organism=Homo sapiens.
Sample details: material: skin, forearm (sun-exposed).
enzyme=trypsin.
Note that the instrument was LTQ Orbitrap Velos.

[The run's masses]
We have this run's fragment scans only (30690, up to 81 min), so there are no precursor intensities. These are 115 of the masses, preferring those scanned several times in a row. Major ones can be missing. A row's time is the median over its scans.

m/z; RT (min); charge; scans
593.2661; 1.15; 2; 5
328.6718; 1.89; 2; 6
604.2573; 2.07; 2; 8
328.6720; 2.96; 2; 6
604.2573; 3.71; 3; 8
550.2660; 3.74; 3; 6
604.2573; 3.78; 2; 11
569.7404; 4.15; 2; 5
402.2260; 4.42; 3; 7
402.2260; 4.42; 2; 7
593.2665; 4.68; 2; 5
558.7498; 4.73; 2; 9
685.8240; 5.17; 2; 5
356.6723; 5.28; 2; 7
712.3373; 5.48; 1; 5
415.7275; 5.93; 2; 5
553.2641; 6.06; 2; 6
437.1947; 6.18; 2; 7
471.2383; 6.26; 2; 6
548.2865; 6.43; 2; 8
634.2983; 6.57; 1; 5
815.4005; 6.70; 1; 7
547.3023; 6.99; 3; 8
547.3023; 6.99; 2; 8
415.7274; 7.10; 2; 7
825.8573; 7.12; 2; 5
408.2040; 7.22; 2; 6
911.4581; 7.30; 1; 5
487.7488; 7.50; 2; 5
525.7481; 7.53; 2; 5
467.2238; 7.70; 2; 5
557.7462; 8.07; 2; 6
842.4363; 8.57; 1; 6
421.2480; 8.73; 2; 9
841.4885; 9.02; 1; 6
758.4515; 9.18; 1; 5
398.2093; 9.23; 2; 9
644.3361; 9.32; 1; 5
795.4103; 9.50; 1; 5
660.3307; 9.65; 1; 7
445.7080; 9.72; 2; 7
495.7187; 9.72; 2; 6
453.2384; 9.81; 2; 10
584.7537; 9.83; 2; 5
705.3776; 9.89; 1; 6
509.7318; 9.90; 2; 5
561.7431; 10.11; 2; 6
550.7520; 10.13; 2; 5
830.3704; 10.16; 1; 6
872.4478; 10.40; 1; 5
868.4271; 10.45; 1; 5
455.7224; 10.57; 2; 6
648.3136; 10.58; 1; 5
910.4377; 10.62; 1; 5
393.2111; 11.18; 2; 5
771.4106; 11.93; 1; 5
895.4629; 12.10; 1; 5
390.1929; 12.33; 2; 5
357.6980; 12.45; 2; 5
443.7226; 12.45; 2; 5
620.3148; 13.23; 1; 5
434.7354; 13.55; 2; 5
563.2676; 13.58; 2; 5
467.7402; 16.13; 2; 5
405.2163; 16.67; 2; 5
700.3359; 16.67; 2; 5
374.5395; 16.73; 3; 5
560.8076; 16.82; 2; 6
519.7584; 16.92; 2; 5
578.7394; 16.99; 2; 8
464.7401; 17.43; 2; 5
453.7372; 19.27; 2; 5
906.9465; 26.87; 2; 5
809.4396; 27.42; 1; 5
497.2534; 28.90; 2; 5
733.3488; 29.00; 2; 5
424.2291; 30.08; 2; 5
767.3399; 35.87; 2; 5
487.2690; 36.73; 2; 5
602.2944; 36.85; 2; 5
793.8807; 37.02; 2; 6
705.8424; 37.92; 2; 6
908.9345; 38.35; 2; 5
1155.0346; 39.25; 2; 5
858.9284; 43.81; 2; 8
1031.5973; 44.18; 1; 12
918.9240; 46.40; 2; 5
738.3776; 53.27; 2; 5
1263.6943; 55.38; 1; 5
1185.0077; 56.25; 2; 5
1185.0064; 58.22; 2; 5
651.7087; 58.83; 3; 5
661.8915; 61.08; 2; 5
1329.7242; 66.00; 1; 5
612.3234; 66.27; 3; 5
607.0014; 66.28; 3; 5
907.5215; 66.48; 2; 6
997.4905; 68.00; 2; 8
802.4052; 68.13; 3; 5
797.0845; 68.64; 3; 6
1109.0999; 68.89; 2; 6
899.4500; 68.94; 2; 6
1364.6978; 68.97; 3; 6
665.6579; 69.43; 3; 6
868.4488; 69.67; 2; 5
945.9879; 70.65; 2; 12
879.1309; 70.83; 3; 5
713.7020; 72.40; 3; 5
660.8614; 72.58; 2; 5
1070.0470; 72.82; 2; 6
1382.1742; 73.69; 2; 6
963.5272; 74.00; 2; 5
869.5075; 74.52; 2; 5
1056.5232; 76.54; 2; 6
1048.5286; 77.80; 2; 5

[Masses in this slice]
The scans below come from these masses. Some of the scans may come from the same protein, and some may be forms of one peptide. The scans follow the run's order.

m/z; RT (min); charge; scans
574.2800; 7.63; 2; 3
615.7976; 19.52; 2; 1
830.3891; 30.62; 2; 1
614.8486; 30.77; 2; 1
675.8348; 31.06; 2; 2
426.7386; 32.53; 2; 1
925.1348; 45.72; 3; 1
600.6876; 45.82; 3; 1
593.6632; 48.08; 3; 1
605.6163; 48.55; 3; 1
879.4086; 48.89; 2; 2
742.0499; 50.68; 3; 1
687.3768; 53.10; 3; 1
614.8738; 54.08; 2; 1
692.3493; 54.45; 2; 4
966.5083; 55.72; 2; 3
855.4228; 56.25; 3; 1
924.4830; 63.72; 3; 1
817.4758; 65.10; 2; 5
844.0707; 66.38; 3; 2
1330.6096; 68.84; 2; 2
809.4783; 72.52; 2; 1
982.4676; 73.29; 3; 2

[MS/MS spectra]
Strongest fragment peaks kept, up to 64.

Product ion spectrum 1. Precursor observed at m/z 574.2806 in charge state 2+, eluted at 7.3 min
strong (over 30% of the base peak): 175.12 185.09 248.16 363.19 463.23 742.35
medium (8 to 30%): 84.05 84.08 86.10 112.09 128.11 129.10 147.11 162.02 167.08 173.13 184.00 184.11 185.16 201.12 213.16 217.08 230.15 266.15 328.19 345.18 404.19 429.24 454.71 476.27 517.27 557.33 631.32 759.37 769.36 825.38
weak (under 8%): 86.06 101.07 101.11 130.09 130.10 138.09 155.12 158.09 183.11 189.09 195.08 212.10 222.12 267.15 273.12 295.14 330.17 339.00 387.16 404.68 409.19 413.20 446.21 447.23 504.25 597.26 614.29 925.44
Putative peptide: no peptide assigned

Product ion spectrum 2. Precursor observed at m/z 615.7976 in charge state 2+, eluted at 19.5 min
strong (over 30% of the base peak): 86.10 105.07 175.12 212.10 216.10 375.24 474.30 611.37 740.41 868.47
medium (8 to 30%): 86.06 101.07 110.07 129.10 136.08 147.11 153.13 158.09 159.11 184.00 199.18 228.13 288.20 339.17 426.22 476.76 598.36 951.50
Putative peptide: SQM[+15.9949]QEHVSLR
Conf.: very high
Competing matches: none
Source protein: Collagen alpha-1(VI) chain (COL6A1, P12109)
Ions assigned:
m/z 175.12: y1
m/z 288.20: y2
m/z 375.24: y3
m/z 474.30: y4
m/z 611.37: y5
m/z 740.41: y6
m/z 868.47: y7
m/z 216.10: b2
m/z 158.09: y1-NH3
m/z 426.22: y7-NH3^2+
m/z 951.50: y8-CH4SO
m/z 86.10: immonium L/I
m/z 101.07: immonium Q
m/z 110.07: immonium H

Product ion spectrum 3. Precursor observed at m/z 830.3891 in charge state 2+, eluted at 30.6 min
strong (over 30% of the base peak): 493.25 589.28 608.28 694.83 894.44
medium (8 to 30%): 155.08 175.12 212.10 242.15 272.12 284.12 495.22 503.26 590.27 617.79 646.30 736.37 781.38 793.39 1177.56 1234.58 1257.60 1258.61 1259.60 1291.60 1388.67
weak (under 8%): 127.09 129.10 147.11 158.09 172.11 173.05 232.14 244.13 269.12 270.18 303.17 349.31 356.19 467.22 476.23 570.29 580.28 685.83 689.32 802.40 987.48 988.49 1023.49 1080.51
Putative peptide: DGVPGGPGETGKN[+0.9840]GGFGR
Conf.: very high
Competing matches: none
Source protein: Collagen alpha-3(VI) chain (COL6A3, P12111)
Ions assigned:
m/z 175.12: y1
m/z 232.14: y2
m/z 493.25: y5
m/z 608.28: y6
m/z 736.37: y7
m/z 793.39: y8
m/z 894.44: y9
m/z 1023.49: y10
m/z 1080.51: y11
m/z 1177.56: y12
m/z 589.28: y12^2+
m/z 1234.58: y13
m/z 617.79: y13^2+
m/z 1291.60: y14
m/z 646.30: y14^2+
m/z 1388.67: y15
m/z 694.83: y15^2+
m/z 173.05: b2
m/z 272.12: b3
m/z 580.28: b7
m/z 158.09: y1-NH3
m/z 476.23: y5-NH3
m/z 685.83: y15-H2O^2+
m/z 244.13: a3
m/z 127.09: internal PG-CO
m/z 155.08: internal PG
m/z 212.10: internal PGG
m/z 269.12: internal GGPG
m/z 284.12: internal PGE
m/z 495.22: internal PGGPGE
m/z 570.29: internal PGETGK

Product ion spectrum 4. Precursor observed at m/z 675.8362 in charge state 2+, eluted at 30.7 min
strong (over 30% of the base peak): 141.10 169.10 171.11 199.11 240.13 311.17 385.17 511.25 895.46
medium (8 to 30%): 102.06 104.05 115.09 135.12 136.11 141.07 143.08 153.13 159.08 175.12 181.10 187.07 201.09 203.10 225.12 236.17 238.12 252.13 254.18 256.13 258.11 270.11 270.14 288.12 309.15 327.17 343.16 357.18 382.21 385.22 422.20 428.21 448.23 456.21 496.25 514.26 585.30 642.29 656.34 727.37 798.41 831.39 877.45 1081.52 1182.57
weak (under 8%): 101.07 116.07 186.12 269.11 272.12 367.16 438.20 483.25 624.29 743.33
Putative peptide: no reliable match

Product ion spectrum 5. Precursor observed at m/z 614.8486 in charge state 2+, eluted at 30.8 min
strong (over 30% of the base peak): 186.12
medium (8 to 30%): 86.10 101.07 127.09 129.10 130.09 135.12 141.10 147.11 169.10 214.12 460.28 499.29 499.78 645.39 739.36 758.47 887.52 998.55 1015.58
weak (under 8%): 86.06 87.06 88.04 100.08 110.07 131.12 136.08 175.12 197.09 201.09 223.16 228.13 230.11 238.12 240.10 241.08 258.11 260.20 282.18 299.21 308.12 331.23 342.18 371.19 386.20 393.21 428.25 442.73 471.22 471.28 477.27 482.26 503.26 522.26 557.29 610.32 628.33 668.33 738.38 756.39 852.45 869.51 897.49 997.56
Putative peptide: NVQELK[+57.0215]EAIK
Conf.: moderate
Competing matches: none
Source protein: Collagen alpha-1(VI) chain (COL6A1, P12109), if the peptide is right
Ions assigned:
m/z 147.11: y1
m/z 260.20: y2
m/z 331.23: y3
m/z 460.28: y4
m/z 645.39: y5
m/z 758.47: y6
m/z 887.52: y7
m/z 1015.58: y8
m/z 214.12: b2
m/z 342.18: b3
m/z 471.22: b4
m/z 129.10: y1-H2O
m/z 130.09: y1-NH3
m/z 869.51: y7-H2O
m/z 998.55: y8-NH3
m/z 499.29: y8-H2O^2+
m/z 499.78: y8-NH3^2+
m/z 197.09: b2-NH3
m/z 87.06: a1
m/z 186.12: a2
m/z 201.09: internal EA
m/z 228.13: internal VQ
m/z 230.11: internal QE-CO
m/z 240.10: internal QE-H2O
m/z 258.11: internal QE
m/z 299.21: internal LK[+57.0215]
m/z 371.19: internal QEL
m/z 386.20: internal K[+57.0215]EA
m/z 557.29: internal ELK[+57.0215]E
m/z 86.10: immonium L/I
m/z 101.07: immonium Q

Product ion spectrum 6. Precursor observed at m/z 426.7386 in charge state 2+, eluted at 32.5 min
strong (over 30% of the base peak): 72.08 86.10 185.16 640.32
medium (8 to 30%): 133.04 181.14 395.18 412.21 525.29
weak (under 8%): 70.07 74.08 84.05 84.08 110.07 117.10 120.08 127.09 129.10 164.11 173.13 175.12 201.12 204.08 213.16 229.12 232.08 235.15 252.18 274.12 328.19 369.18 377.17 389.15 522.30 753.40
Putative peptide: VLDGVMGR[+6.0201]
Conf.: high
Competing matches: none
Source protein: Dynein regulatory complex protein 11 (IQCA1, Q86XH1)
Ions assigned:
m/z 181.14: y1
m/z 525.29: y5
m/z 640.32: y6
m/z 753.40: y7
m/z 213.16: b2
m/z 328.19: b3
m/z 164.11: y1-NH3
m/z 185.16: a2
m/z 201.12: internal LD-CO
m/z 229.12: internal LD
m/z 72.08: immonium V
m/z 86.10: immonium L/I

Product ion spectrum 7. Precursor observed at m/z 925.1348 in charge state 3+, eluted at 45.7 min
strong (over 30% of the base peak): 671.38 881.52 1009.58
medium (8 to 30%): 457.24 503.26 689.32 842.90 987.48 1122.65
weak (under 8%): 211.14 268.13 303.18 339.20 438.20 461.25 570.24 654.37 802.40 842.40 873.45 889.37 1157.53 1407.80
Putative peptide: GEAGHP[+15.9949]GP[+15.9949]PGPP[+15.9949]GPP[+15.9949]GEVIQPLPIQASR
Conf.: very low
Competing matches: GEAGHP[+15.9949]GPP[+15.9949]GP[+15.9949]P[+15.9949]GPPGEVIQPLPIQASR (very low)
Source protein: Collagen alpha-1(V) chain (COL5A1, P20908), if the peptide is right
Ions assigned (top candidate):
m/z 461.25: y4
m/z 671.38: y6
m/z 881.52: y8
m/z 1009.58: y9
m/z 1122.65: y10
m/z 1407.80: y13
m/z 889.37: b10
m/z 654.37: y6-NH3
m/z 211.14: internal PL
m/z 268.13: internal GP[+15.9949]P
m/z 339.20: internal IQP
m/z 438.20: internal P[+15.9949]GP[+15.9949]PG

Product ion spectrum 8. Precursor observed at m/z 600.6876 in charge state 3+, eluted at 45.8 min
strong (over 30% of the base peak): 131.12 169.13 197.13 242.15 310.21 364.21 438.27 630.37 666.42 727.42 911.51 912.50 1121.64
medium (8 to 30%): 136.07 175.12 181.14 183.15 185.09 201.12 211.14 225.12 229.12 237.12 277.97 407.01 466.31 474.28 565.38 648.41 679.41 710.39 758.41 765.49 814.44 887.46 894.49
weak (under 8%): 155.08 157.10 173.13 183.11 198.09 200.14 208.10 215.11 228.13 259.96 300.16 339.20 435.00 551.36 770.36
Putative peptide: LQPVLQPLPSPGVGGK[+57.0215]R
Conf.: moderate
Competing matches: none
Source protein: Collagen alpha-3(VI) chain (COL6A3, P12111), if the peptide is right
Ions assigned:
m/z 175.12: y1
m/z 474.28: y4
m/z 630.37: y6
m/z 727.42: y7
m/z 364.21: y7^2+
m/z 911.51: y9
m/z 1121.64: y11
m/z 242.15: b2
m/z 339.20: b3
m/z 438.27: b4
m/z 551.36: b5
m/z 679.41: b6
m/z 710.39: y7-NH3
m/z 225.12: b2-NH3
m/z 155.08: internal PG
m/z 157.10: internal GV
m/z 169.13: internal PV-CO
m/z 183.15: internal PL-CO
m/z 185.09: internal PS
m/z 197.13: internal PV
m/z 211.14: internal PL
m/z 310.21: internal PVL
m/z 648.41: internal PVLQPL

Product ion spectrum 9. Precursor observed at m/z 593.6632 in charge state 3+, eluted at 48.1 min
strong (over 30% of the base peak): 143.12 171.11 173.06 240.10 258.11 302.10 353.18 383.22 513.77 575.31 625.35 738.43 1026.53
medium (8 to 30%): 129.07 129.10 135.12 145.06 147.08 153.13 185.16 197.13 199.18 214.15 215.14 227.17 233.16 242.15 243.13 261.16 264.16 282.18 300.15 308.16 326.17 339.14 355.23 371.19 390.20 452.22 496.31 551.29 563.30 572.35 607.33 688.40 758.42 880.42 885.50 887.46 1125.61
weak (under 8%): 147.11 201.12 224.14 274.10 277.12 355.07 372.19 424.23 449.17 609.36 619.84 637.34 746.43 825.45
Putative peptide: GLEQLLVGGSHLK[+57.0215]ENK
Conf.: high
Competing matches: none
Source protein: Collagen alpha-1(VI) chain (COL6A1, P12109)
Ions assigned:
m/z 147.11: y1
m/z 261.16: y2
m/z 390.20: y3
m/z 575.31: y4
m/z 688.40: y5
m/z 825.45: y6
m/z 1026.53: y9
m/z 513.77: y9^2+
m/z 1125.61: y10
m/z 563.30: y10^2+
m/z 619.84: y11^2+
m/z 171.11: b2
m/z 300.15: b3
m/z 129.10: y1-H2O
m/z 372.19: y3-H2O
m/z 637.34: b6-NH3
m/z 143.12: a2
m/z 339.14: internal GGSH
m/z 353.18: internal LEQ-H2O
m/z 355.23: internal QLL
m/z 371.19: internal LEQ

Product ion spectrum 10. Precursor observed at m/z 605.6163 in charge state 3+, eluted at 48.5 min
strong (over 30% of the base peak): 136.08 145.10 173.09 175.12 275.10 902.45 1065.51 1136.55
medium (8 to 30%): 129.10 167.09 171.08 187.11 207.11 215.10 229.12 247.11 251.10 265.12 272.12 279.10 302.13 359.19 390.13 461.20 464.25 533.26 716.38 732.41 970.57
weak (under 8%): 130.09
Putative peptide: TAEYDVAYGESH[+57.0215]LFR
Conf.: moderate
Competing matches: none
Source protein: Collagen alpha-1(VI) chain (COL6A1, P12109), if the peptide is right
Ions assigned:
m/z 175.12: y1
m/z 716.38: y5
m/z 902.45: y7
m/z 1065.51: y8
m/z 533.26: y8^2+
m/z 1136.55: y9
m/z 173.09: b2
m/z 302.13: b3
m/z 145.10: a2
m/z 187.11: internal DV-CO
m/z 215.10: internal DV
m/z 251.10: internal YD-CO
m/z 279.10: internal YD
m/z 136.08: immonium Y

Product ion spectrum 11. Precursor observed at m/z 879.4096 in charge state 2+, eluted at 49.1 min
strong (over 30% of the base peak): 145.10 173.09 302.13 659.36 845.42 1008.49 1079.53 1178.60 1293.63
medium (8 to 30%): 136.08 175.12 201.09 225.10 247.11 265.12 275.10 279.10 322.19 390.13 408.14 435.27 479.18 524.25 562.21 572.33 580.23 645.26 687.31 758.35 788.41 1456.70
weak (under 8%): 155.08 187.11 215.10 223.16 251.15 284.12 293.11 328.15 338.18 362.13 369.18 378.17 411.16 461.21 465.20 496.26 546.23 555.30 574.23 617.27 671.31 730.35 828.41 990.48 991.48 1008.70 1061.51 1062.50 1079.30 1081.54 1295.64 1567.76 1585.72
Putative peptide: TAEYDVAYGESHLFR
Conf.: very high
Competing matches: none
Source protein: Collagen alpha-1(VI) chain (COL6A1, P12109)
Ions assigned:
m/z 175.12: y1
m/z 322.19: y2
m/z 435.27: y3
m/z 572.33: y4
m/z 659.36: y5
m/z 788.41: y6
m/z 845.42: y7
m/z 1008.49: y8
m/z 1079.53: y9
m/z 1178.60: y10
m/z 1293.63: y11
m/z 1456.70: y12
m/z 1585.72: y13
m/z 173.09: b2
m/z 302.13: b3
m/z 465.20: b4
m/z 580.23: b5
m/z 555.30: y4-NH3
m/z 828.41: y7-NH3
m/z 990.48: y8-H2O
m/z 1061.51: y9-H2O
m/z 1062.50: y9-NH3
m/z 155.08: b2-H2O
m/z 284.12: b3-H2O
m/z 562.21: b5-H2O
m/z 145.10: a2
m/z 187.11: internal DV-CO
m/z 201.09: internal AE
m/z 215.10: internal DV
m/z 223.16: internal HL-CO
m/z 225.10: internal SH
m/z 251.15: internal HL
m/z 265.12: internal EY-CO
m/z 275.10: internal EY-H2O
m/z 279.10: internal YD
m/z 293.11: internal EY
m/z 338.18: internal SHL
m/z 378.17: internal YDV
m/z 390.13: internal EYD-H2O
m/z 408.14: internal EYD
m/z 411.16: internal GESH
m/z 479.18: internal AEYD
m/z 136.08: immonium Y

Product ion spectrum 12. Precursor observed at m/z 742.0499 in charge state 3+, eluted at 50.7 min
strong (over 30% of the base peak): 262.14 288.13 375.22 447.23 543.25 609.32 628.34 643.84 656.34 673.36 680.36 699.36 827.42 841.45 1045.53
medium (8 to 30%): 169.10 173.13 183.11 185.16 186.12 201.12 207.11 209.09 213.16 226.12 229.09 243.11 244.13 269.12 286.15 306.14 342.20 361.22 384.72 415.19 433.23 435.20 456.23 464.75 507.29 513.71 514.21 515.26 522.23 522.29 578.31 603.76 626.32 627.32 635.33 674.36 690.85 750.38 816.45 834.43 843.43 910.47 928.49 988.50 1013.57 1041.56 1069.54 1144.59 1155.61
Putative peptide: EREQIK[+57.0215]SLNNQFASFIDK
Conf.: moderate
Competing matches: none
Source protein: Keratin, type II cytoskeletal 1 (KRT1, P04264) (or a close relative), if the peptide is right
Ions assigned:
m/z 262.14: y2
m/z 375.22: y3
m/z 522.29: y4
m/z 609.32: y5
m/z 680.36: y6
m/z 827.42: y7
m/z 1069.54: y9
m/z 286.15: b2
m/z 415.19: b3
m/z 543.25: b4
m/z 656.34: b5
m/z 841.45: b6
m/z 928.49: b7
m/z 464.75: b7^2+
m/z 1041.56: b8
m/z 1155.61: b9
m/z 578.31: b9^2+
m/z 635.33: b10^2+
m/z 699.36: b11^2+
m/z 244.13: y2-H2O
m/z 269.12: b2-NH3
m/z 910.47: b7-H2O
m/z 456.23: b7-NH3^2+
m/z 626.32: b10-H2O^2+
m/z 690.85: b11-NH3^2+
m/z 515.26: a4
m/z 628.34: a5
m/z 1013.57: a8
m/z 173.13: internal SL-CO
m/z 183.11: internal SL-H2O
m/z 201.12: internal SL
m/z 229.09: internal NN
m/z 243.11: internal NQ
m/z 288.13: internal FAS-H2O
m/z 306.14: internal FAS

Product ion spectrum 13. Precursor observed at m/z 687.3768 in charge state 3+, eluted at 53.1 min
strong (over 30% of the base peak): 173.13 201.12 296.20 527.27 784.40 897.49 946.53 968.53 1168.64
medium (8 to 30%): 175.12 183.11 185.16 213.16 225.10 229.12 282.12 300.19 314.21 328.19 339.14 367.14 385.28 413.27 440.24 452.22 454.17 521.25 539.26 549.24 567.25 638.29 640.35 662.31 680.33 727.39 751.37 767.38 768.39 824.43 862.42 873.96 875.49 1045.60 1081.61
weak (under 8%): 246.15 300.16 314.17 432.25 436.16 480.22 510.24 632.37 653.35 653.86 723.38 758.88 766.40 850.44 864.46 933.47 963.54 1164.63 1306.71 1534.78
Putative peptide: ISLVLGGDHSLAIGSISGHAR
Conf.: very high
Competing matches: none
Source protein: Arginase-1 (ARG1, P05089)
Ions assigned:
m/z 175.12: y1
m/z 246.15: y2
m/z 440.24: y4
m/z 527.27: y5
m/z 640.35: y6
m/z 727.39: y7
m/z 784.40: y8
m/z 897.49: y9
m/z 968.53: y10
m/z 1081.61: y11
m/z 1168.64: y12
m/z 653.35: y13^2+
m/z 1534.78: y16
m/z 824.43: y17^2+
m/z 873.96: y18^2+
m/z 201.12: b2
m/z 314.21: b3
m/z 413.27: b4
m/z 510.24: y5-NH3
m/z 766.40: y8-H2O
m/z 767.38: y8-NH3
m/z 758.88: y16-H2O^2+
m/z 183.11: b2-H2O
m/z 296.20: b3-H2O
m/z 173.13: a2
m/z 385.28: a4
m/z 185.16: internal LV-CO
m/z 213.16: internal LV
m/z 225.10: internal HS
m/z 282.12: internal SGH
m/z 300.19: internal SLV
m/z 367.14: internal GGDH
m/z 653.86: y13^2+ isotope
Looks chimeric with: LDVVAGSVTVLSGR (2+), giving b2 229.12, b3 328.19, y4 432.25, y6 632.37, y9 875.49, y10 946.53, y11 1045.60

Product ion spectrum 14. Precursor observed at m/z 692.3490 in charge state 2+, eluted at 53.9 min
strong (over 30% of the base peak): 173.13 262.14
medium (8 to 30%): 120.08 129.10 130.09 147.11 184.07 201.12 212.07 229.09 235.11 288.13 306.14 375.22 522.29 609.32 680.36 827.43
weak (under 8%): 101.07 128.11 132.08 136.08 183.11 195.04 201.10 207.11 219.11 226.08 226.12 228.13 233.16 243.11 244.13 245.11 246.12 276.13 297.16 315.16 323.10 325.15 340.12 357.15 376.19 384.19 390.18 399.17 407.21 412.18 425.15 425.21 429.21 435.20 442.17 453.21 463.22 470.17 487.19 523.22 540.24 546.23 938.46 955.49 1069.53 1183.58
Putative peptide: SLNNQFASFIDK
Conf.: very high
Competing matches: none
Source protein: Keratin, type II cytoskeletal 1 (KRT1, P04264) (or a close relative)
Ions assigned:
m/z 147.11: y1
m/z 262.14: y2
m/z 375.22: y3
m/z 522.29: y4
m/z 609.32: y5
m/z 680.36: y6
m/z 827.43: y7
m/z 955.49: y8
m/z 1069.53: y9
m/z 1183.58: y10
m/z 201.12: b2
m/z 315.16: b3
m/z 429.21: b4
m/z 129.10: y1-H2O
m/z 130.09: y1-NH3
m/z 244.13: y2-H2O
m/z 245.11: y2-NH3
m/z 938.46: y8-NH3
m/z 183.11: b2-H2O
m/z 297.16: b3-H2O
m/z 412.18: b4-NH3
m/z 540.24: b5-NH3
m/z 173.13: a2
m/z 201.10: internal NN-CO
m/z 207.11: internal SF-CO
m/z 219.11: internal FA
m/z 228.13: internal LN
m/z 229.09: internal NN
m/z 235.11: internal SF
m/z 243.11: internal NQ
m/z 276.13: internal QF
m/z 288.13: internal FAS-H2O
m/z 306.14: internal FAS
m/z 357.15: internal NNQ
m/z 376.19: internal FID
m/z 390.18: internal NQF
m/z 453.21: internal FASF
m/z 463.22: internal SFID
m/z 101.07: immonium Q
m/z 120.08: immonium F

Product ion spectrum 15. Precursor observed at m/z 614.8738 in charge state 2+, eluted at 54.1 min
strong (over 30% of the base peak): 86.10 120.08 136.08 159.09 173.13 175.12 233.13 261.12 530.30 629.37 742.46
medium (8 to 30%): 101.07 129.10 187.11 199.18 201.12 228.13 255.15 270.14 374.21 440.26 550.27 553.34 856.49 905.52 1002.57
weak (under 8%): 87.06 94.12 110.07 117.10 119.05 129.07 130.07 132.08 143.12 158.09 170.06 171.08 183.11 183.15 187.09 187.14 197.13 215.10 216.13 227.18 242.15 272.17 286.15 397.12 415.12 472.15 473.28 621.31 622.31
Putative peptide: LLPYIVGVAQR
Conf.: very high
Competing matches: none
Source protein: Collagen alpha-3(VI) chain (COL6A3, P12111)
Ions assigned:
m/z 175.12: y1
m/z 473.28: y4
m/z 530.30: y5
m/z 629.37: y6
m/z 742.46: y7
m/z 905.52: y8
m/z 1002.57: y9
m/z 227.18: b2
m/z 158.09: y1-NH3
m/z 286.15: y2-NH3
m/z 199.18: a2
m/z 228.13: internal GVA
m/z 233.13: internal PY-CO
m/z 261.12: internal PY
m/z 374.21: internal LPY
m/z 86.10: immonium L/I
m/z 101.07: immonium Q
m/z 136.08: immonium Y

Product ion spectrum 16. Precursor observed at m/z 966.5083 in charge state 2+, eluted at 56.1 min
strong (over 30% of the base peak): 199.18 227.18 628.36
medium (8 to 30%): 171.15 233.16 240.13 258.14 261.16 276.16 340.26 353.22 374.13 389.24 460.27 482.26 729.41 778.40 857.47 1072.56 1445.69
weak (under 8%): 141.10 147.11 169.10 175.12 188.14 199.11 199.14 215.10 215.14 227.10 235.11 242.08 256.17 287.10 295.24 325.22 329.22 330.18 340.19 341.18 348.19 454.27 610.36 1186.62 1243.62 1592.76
Putative peptide: LLLFSDGNSQGATPAAIEK
Conf.: very high
Competing matches: none
Source protein: Collagen alpha-1(VI) chain (COL6A1, P12109)
Ions assigned:
m/z 147.11: y1
m/z 276.16: y2
m/z 389.24: y3
m/z 460.27: y4
m/z 628.36: y6
m/z 729.41: y7
m/z 857.47: y9
m/z 1072.56: y11
m/z 1186.62: y12
m/z 1243.62: y13
m/z 1445.69: y15
m/z 1592.76: y16
m/z 227.18: b2
m/z 340.26: b3
m/z 258.14: y2-H2O
m/z 610.36: y6-H2O
m/z 199.18: a2
m/z 141.10: internal PA-CO
m/z 169.10: internal PA
m/z 199.11: internal TP
m/z 233.16: internal LF-CO
m/z 235.11: internal FS
m/z 240.13: internal PAA
m/z 256.17: internal AAI
m/z 261.16: internal LF
m/z 287.10: internal DGN
m/z 330.18: internal LFS-H2O
m/z 341.18: internal ATPA
m/z 348.19: internal LFS
m/z 353.22: internal PAAI
m/z 374.13: internal SDGN
m/z 482.26: internal PAAIE

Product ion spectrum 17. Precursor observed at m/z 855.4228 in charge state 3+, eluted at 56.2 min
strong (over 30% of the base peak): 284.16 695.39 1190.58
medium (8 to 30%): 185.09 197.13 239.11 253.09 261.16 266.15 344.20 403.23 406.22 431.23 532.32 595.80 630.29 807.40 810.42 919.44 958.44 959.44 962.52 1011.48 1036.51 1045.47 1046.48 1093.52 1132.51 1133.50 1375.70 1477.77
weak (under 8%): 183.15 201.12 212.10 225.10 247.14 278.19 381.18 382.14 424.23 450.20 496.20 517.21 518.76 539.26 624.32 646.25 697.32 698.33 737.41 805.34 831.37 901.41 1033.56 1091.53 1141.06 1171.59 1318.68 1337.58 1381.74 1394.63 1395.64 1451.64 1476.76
Putative peptide: SPVFLYEDHTGKPGPEDYPLFR
Conf.: very high
Competing matches: none
Source protein: Collagen alpha-1(V) chain (COL5A1, P20908)
Ions assigned:
m/z 532.32: y4
m/z 695.39: y5
m/z 810.42: y6
m/z 1036.51: y8
m/z 518.76: y8^2+
m/z 1093.52: y9
m/z 1190.58: y10
m/z 595.80: y10^2+
m/z 1318.68: y11
m/z 1375.70: y12
m/z 1476.76: y13
m/z 807.40: y14^2+
m/z 1141.06: y19^2+
m/z 185.09: b2
m/z 284.16: b3
m/z 431.23: b4
m/z 266.15: b3-H2O
m/z 403.23: a4
m/z 197.13: internal PV
m/z 225.10: internal DH-CO
m/z 239.11: internal HT
m/z 247.14: internal VF
m/z 253.09: internal DH
m/z 261.16: internal FL
m/z 344.20: internal PVF
m/z 381.18: internal PGPE
m/z 382.14: internal EDH
m/z 424.23: internal HTGK
m/z 496.20: internal PGPED
m/z 1477.77: y13 isotope

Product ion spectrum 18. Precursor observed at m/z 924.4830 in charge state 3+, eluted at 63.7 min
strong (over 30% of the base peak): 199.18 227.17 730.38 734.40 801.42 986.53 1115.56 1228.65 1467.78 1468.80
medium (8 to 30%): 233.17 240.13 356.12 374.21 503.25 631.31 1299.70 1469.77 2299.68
Putative peptide: LLLFSDGNSQGATPAAIEK[+57.0215]AVQEAQR
Conf.: low
Competing matches: none
Source protein: Collagen alpha-1(VI) chain (COL6A1, P12109), if the peptide is right
Ions assigned:
m/z 374.21: y3
m/z 503.25: y4
m/z 631.31: y5
m/z 730.38: y6
m/z 801.42: y7
m/z 986.53: y8
m/z 1115.56: y9
m/z 1228.65: y10
m/z 1299.70: y11
m/z 1467.78: y13
m/z 734.40: y13^2+
m/z 227.17: b2
m/z 199.18: a2
m/z 240.13: internal PAA

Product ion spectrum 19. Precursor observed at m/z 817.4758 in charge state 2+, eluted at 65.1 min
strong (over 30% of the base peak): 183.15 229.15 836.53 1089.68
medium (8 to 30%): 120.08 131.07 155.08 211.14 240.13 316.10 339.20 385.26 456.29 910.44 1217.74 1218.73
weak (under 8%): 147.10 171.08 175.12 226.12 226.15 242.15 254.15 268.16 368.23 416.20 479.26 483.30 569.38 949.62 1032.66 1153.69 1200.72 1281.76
Putative peptide: AAPLQGM[+15.9949]LPGLLAPLR
Conf.: very high
Competing matches: none
Source protein: Collagen alpha-3(VI) chain (COL6A3, P12111)
Ions assigned:
m/z 175.12: y1
m/z 385.26: y3
m/z 456.29: y4
m/z 569.38: y5
m/z 836.53: y8
m/z 949.62: y9
m/z 1153.69: y11
m/z 240.13: b3
m/z 368.23: y3-NH3
m/z 1032.66: y10-CH4SO
m/z 1089.68: y11-CH4SO
m/z 1217.74: y12-CH4SO
m/z 268.16: internal LPG
m/z 339.20: internal PLQ
m/z 1218.73: y12-CH4SO isotope

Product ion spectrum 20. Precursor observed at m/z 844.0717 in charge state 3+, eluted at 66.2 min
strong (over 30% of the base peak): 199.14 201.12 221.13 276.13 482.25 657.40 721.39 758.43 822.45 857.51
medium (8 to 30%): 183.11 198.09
Putative peptide: VVTFC[+57.0215]DYAYNTFQVTTGGM[+15.9949]VLK
Conf.: low
Competing matches: none
Source protein: Complement C1q subcomponent subunit B (C1QB, P02746), if the peptide is right
Ions assigned:
m/z 721.39: y7
m/z 822.45: y8
m/z 199.14: b2
m/z 657.40: y7-CH4SO
m/z 857.51: y9-CH4SO

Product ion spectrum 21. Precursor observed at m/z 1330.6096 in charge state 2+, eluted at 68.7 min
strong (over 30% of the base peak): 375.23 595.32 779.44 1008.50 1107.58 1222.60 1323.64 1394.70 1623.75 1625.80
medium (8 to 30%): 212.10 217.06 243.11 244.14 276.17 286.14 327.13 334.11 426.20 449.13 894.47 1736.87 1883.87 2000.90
Putative peptide: ASAVDAM[+15.9949]DFINDATDVNDALGYVTR
Conf.: very high
Competing matches: none
Source protein: Collagen alpha-1(VI) chain (COL6A1, P12109)
Ions assigned:
m/z 276.17: y2
m/z 375.23: y3
m/z 595.32: y5
m/z 779.44: y7
m/z 894.47: y8
m/z 1008.50: y9
m/z 1107.58: y10
m/z 1222.60: y11
m/z 1323.64: y12
m/z 1394.70: y13
m/z 1623.75: y15
m/z 1736.87: y16
m/z 212.10: b3-H2O
m/z 426.20: b5-H2O
m/z 286.14: internal AVD
m/z 334.11: internal DAM[+15.9949]
m/z 449.13: internal DAM[+15.9949]D

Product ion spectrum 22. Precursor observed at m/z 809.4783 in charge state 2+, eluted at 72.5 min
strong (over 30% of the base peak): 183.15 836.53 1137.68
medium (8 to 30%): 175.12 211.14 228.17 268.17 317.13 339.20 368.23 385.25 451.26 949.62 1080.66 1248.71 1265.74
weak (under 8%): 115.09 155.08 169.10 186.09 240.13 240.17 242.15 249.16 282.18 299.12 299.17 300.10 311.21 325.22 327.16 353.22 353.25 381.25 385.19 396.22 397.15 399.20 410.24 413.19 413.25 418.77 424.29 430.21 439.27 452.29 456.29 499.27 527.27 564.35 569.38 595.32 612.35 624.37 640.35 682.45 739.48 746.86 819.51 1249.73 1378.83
Compared with scan 19, the neutral mass is about 16.00 Da lighter. Recurring here: that scan's b3, y1, y3, y4, y5, y8 and y9. Moved by the same mass: scan 19's y11 to 1137.68.
Putative peptide: AAPLQGMLPGLLAPLR
Conf.: very high
Competing matches: none
Source protein: Collagen alpha-3(VI) chain (COL6A3, P12111)
Ions assigned:
m/z 175.12: y1
m/z 385.25: y3
m/z 456.29: y4
m/z 569.38: y5
m/z 682.45: y6
m/z 739.48: y7
m/z 836.53: y8
m/z 418.77: y8^2+
m/z 949.62: y9
m/z 1080.66: y10
m/z 1137.68: y11
m/z 1265.74: y12
m/z 1378.83: y13
m/z 240.13: b3
m/z 353.22: b4
m/z 368.23: y3-NH3
m/z 439.27: y4-NH3
m/z 819.51: y8-NH3
m/z 1248.71: y12-NH3
m/z 115.09: a2
m/z 325.22: a4
m/z 155.08: internal PG
m/z 169.10: internal AP
m/z 183.15: internal PL-CO
m/z 186.09: internal QG
m/z 211.14: internal PL
m/z 242.15: internal LQ
m/z 268.17: internal LPG
m/z 282.18: internal APL
m/z 299.17: internal LQG
m/z 317.13: internal QGM
m/z 339.20: internal PLQ
m/z 381.25: internal LPGL
m/z 396.22: internal PLQG
m/z 399.20: internal GMLP
m/z 410.24: internal APLQ
m/z 430.21: internal LQGM
m/z 452.29: internal PGLLA
m/z 527.27: internal PLQGM
m/z 640.35: internal PLQGML

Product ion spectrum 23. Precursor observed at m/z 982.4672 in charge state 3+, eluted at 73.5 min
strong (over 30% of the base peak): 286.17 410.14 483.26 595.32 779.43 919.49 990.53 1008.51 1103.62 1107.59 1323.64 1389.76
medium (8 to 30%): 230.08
Relative to scan 21, the neutral mass is about 285.18 Da heavier. Recurring here: that scan's y5, y7, y9, y10 and y12.
Putative peptide: TALASAVDAM[+15.9949]DFINDATDVNDALGYVTR
Conf.: low
Competing matches: none
Source protein: Collagen alpha-1(VI) chain (COL6A1, P12109), if the peptide is right
Ions assigned:
m/z 595.32: y5
m/z 779.43: y7
m/z 1008.51: y9
m/z 1107.59: y10
m/z 1323.64: y12
m/z 286.17: b3
m/z 230.08: internal ND
m/z 410.14: internal M[+15.9949]DF

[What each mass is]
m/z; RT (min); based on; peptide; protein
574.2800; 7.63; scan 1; unknown; -
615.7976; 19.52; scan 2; SQM[+15.9949]QEHVSLR; COL6A1
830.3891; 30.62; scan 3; DGVPGGPGETGKN[+0.9840]GGFGR; COL6A3
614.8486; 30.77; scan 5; NVQELK[+57.0215]EAIK (uncertain); COL6A1, if the peptide is right
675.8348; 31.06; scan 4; unknown; -
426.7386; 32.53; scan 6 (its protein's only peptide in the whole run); VLDGVMGR[+6.0201]; IQCA1 (rests on one peptide)
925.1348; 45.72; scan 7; GEAGHP[+15.9949]GP[+15.9949]PGPP[+15.9949]GPP[+15.9949]GEVIQPLPIQASR (only a guess); COL5A1, if the peptide is right
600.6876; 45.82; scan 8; LQPVLQPLPSPGVGGK[+57.0215]R (uncertain); COL6A3, if the peptide is right
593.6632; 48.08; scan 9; GLEQLLVGGSHLK[+57.0215]ENK; COL6A1
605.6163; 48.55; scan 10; TAEYDVAYGESH[+57.0215]LFR (uncertain); COL6A1, if the peptide is right
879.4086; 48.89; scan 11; TAEYDVAYGESHLFR; COL6A1
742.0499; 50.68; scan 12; EREQIK[+57.0215]SLNNQFASFIDK (uncertain); KRT1 (or a close relative), if the peptide is right
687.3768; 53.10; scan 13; ISLVLGGDHSLAIGSISGHAR; ARG1
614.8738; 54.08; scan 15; LLPYIVGVAQR; COL6A3
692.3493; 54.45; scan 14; SLNNQFASFIDK; KRT1 (or a close relative)
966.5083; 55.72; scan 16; LLLFSDGNSQGATPAAIEK; COL6A1
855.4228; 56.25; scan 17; SPVFLYEDHTGKPGPEDYPLFR; COL5A1
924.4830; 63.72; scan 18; LLLFSDGNSQGATPAAIEK[+57.0215]AVQEAQR (only a guess); COL6A1, if the peptide is right
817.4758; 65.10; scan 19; AAPLQGM[+15.9949]LPGLLAPLR; COL6A3
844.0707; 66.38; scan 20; VVTFC[+57.0215]DYAYNTFQVTTGGM[+15.9949]VLK (uncertain); C1QB, if the peptide is right
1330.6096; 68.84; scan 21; ASAVDAM[+15.9949]DFINDATDVNDALGYVTR; COL6A1
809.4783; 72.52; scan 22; AAPLQGMLPGLLAPLR; COL6A3
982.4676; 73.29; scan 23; TALASAVDAM[+15.9949]DFINDATDVNDALGYVTR (uncertain); COL6A1, if the peptide is right

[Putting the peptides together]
- Scans 2, 9, 11, 16 and 21: 5 peptides of Collagen alpha-1(VI) chain (COL6A1, P12109). These scans cover residues 136-151, 668-677, 901-925, 939-957 and 991-1005 of its 1028 residues. Scans 5, 10, 18 and 23 may belong here too.
- Scans 3, 15, 19 and 22: 3 peptides of Collagen alpha-3(VI) chain (COL6A3, P12111). These scans cover residues 415-425, 610-625 and 2185-2202 of its 3177 residues. Scan 8 may belong here too.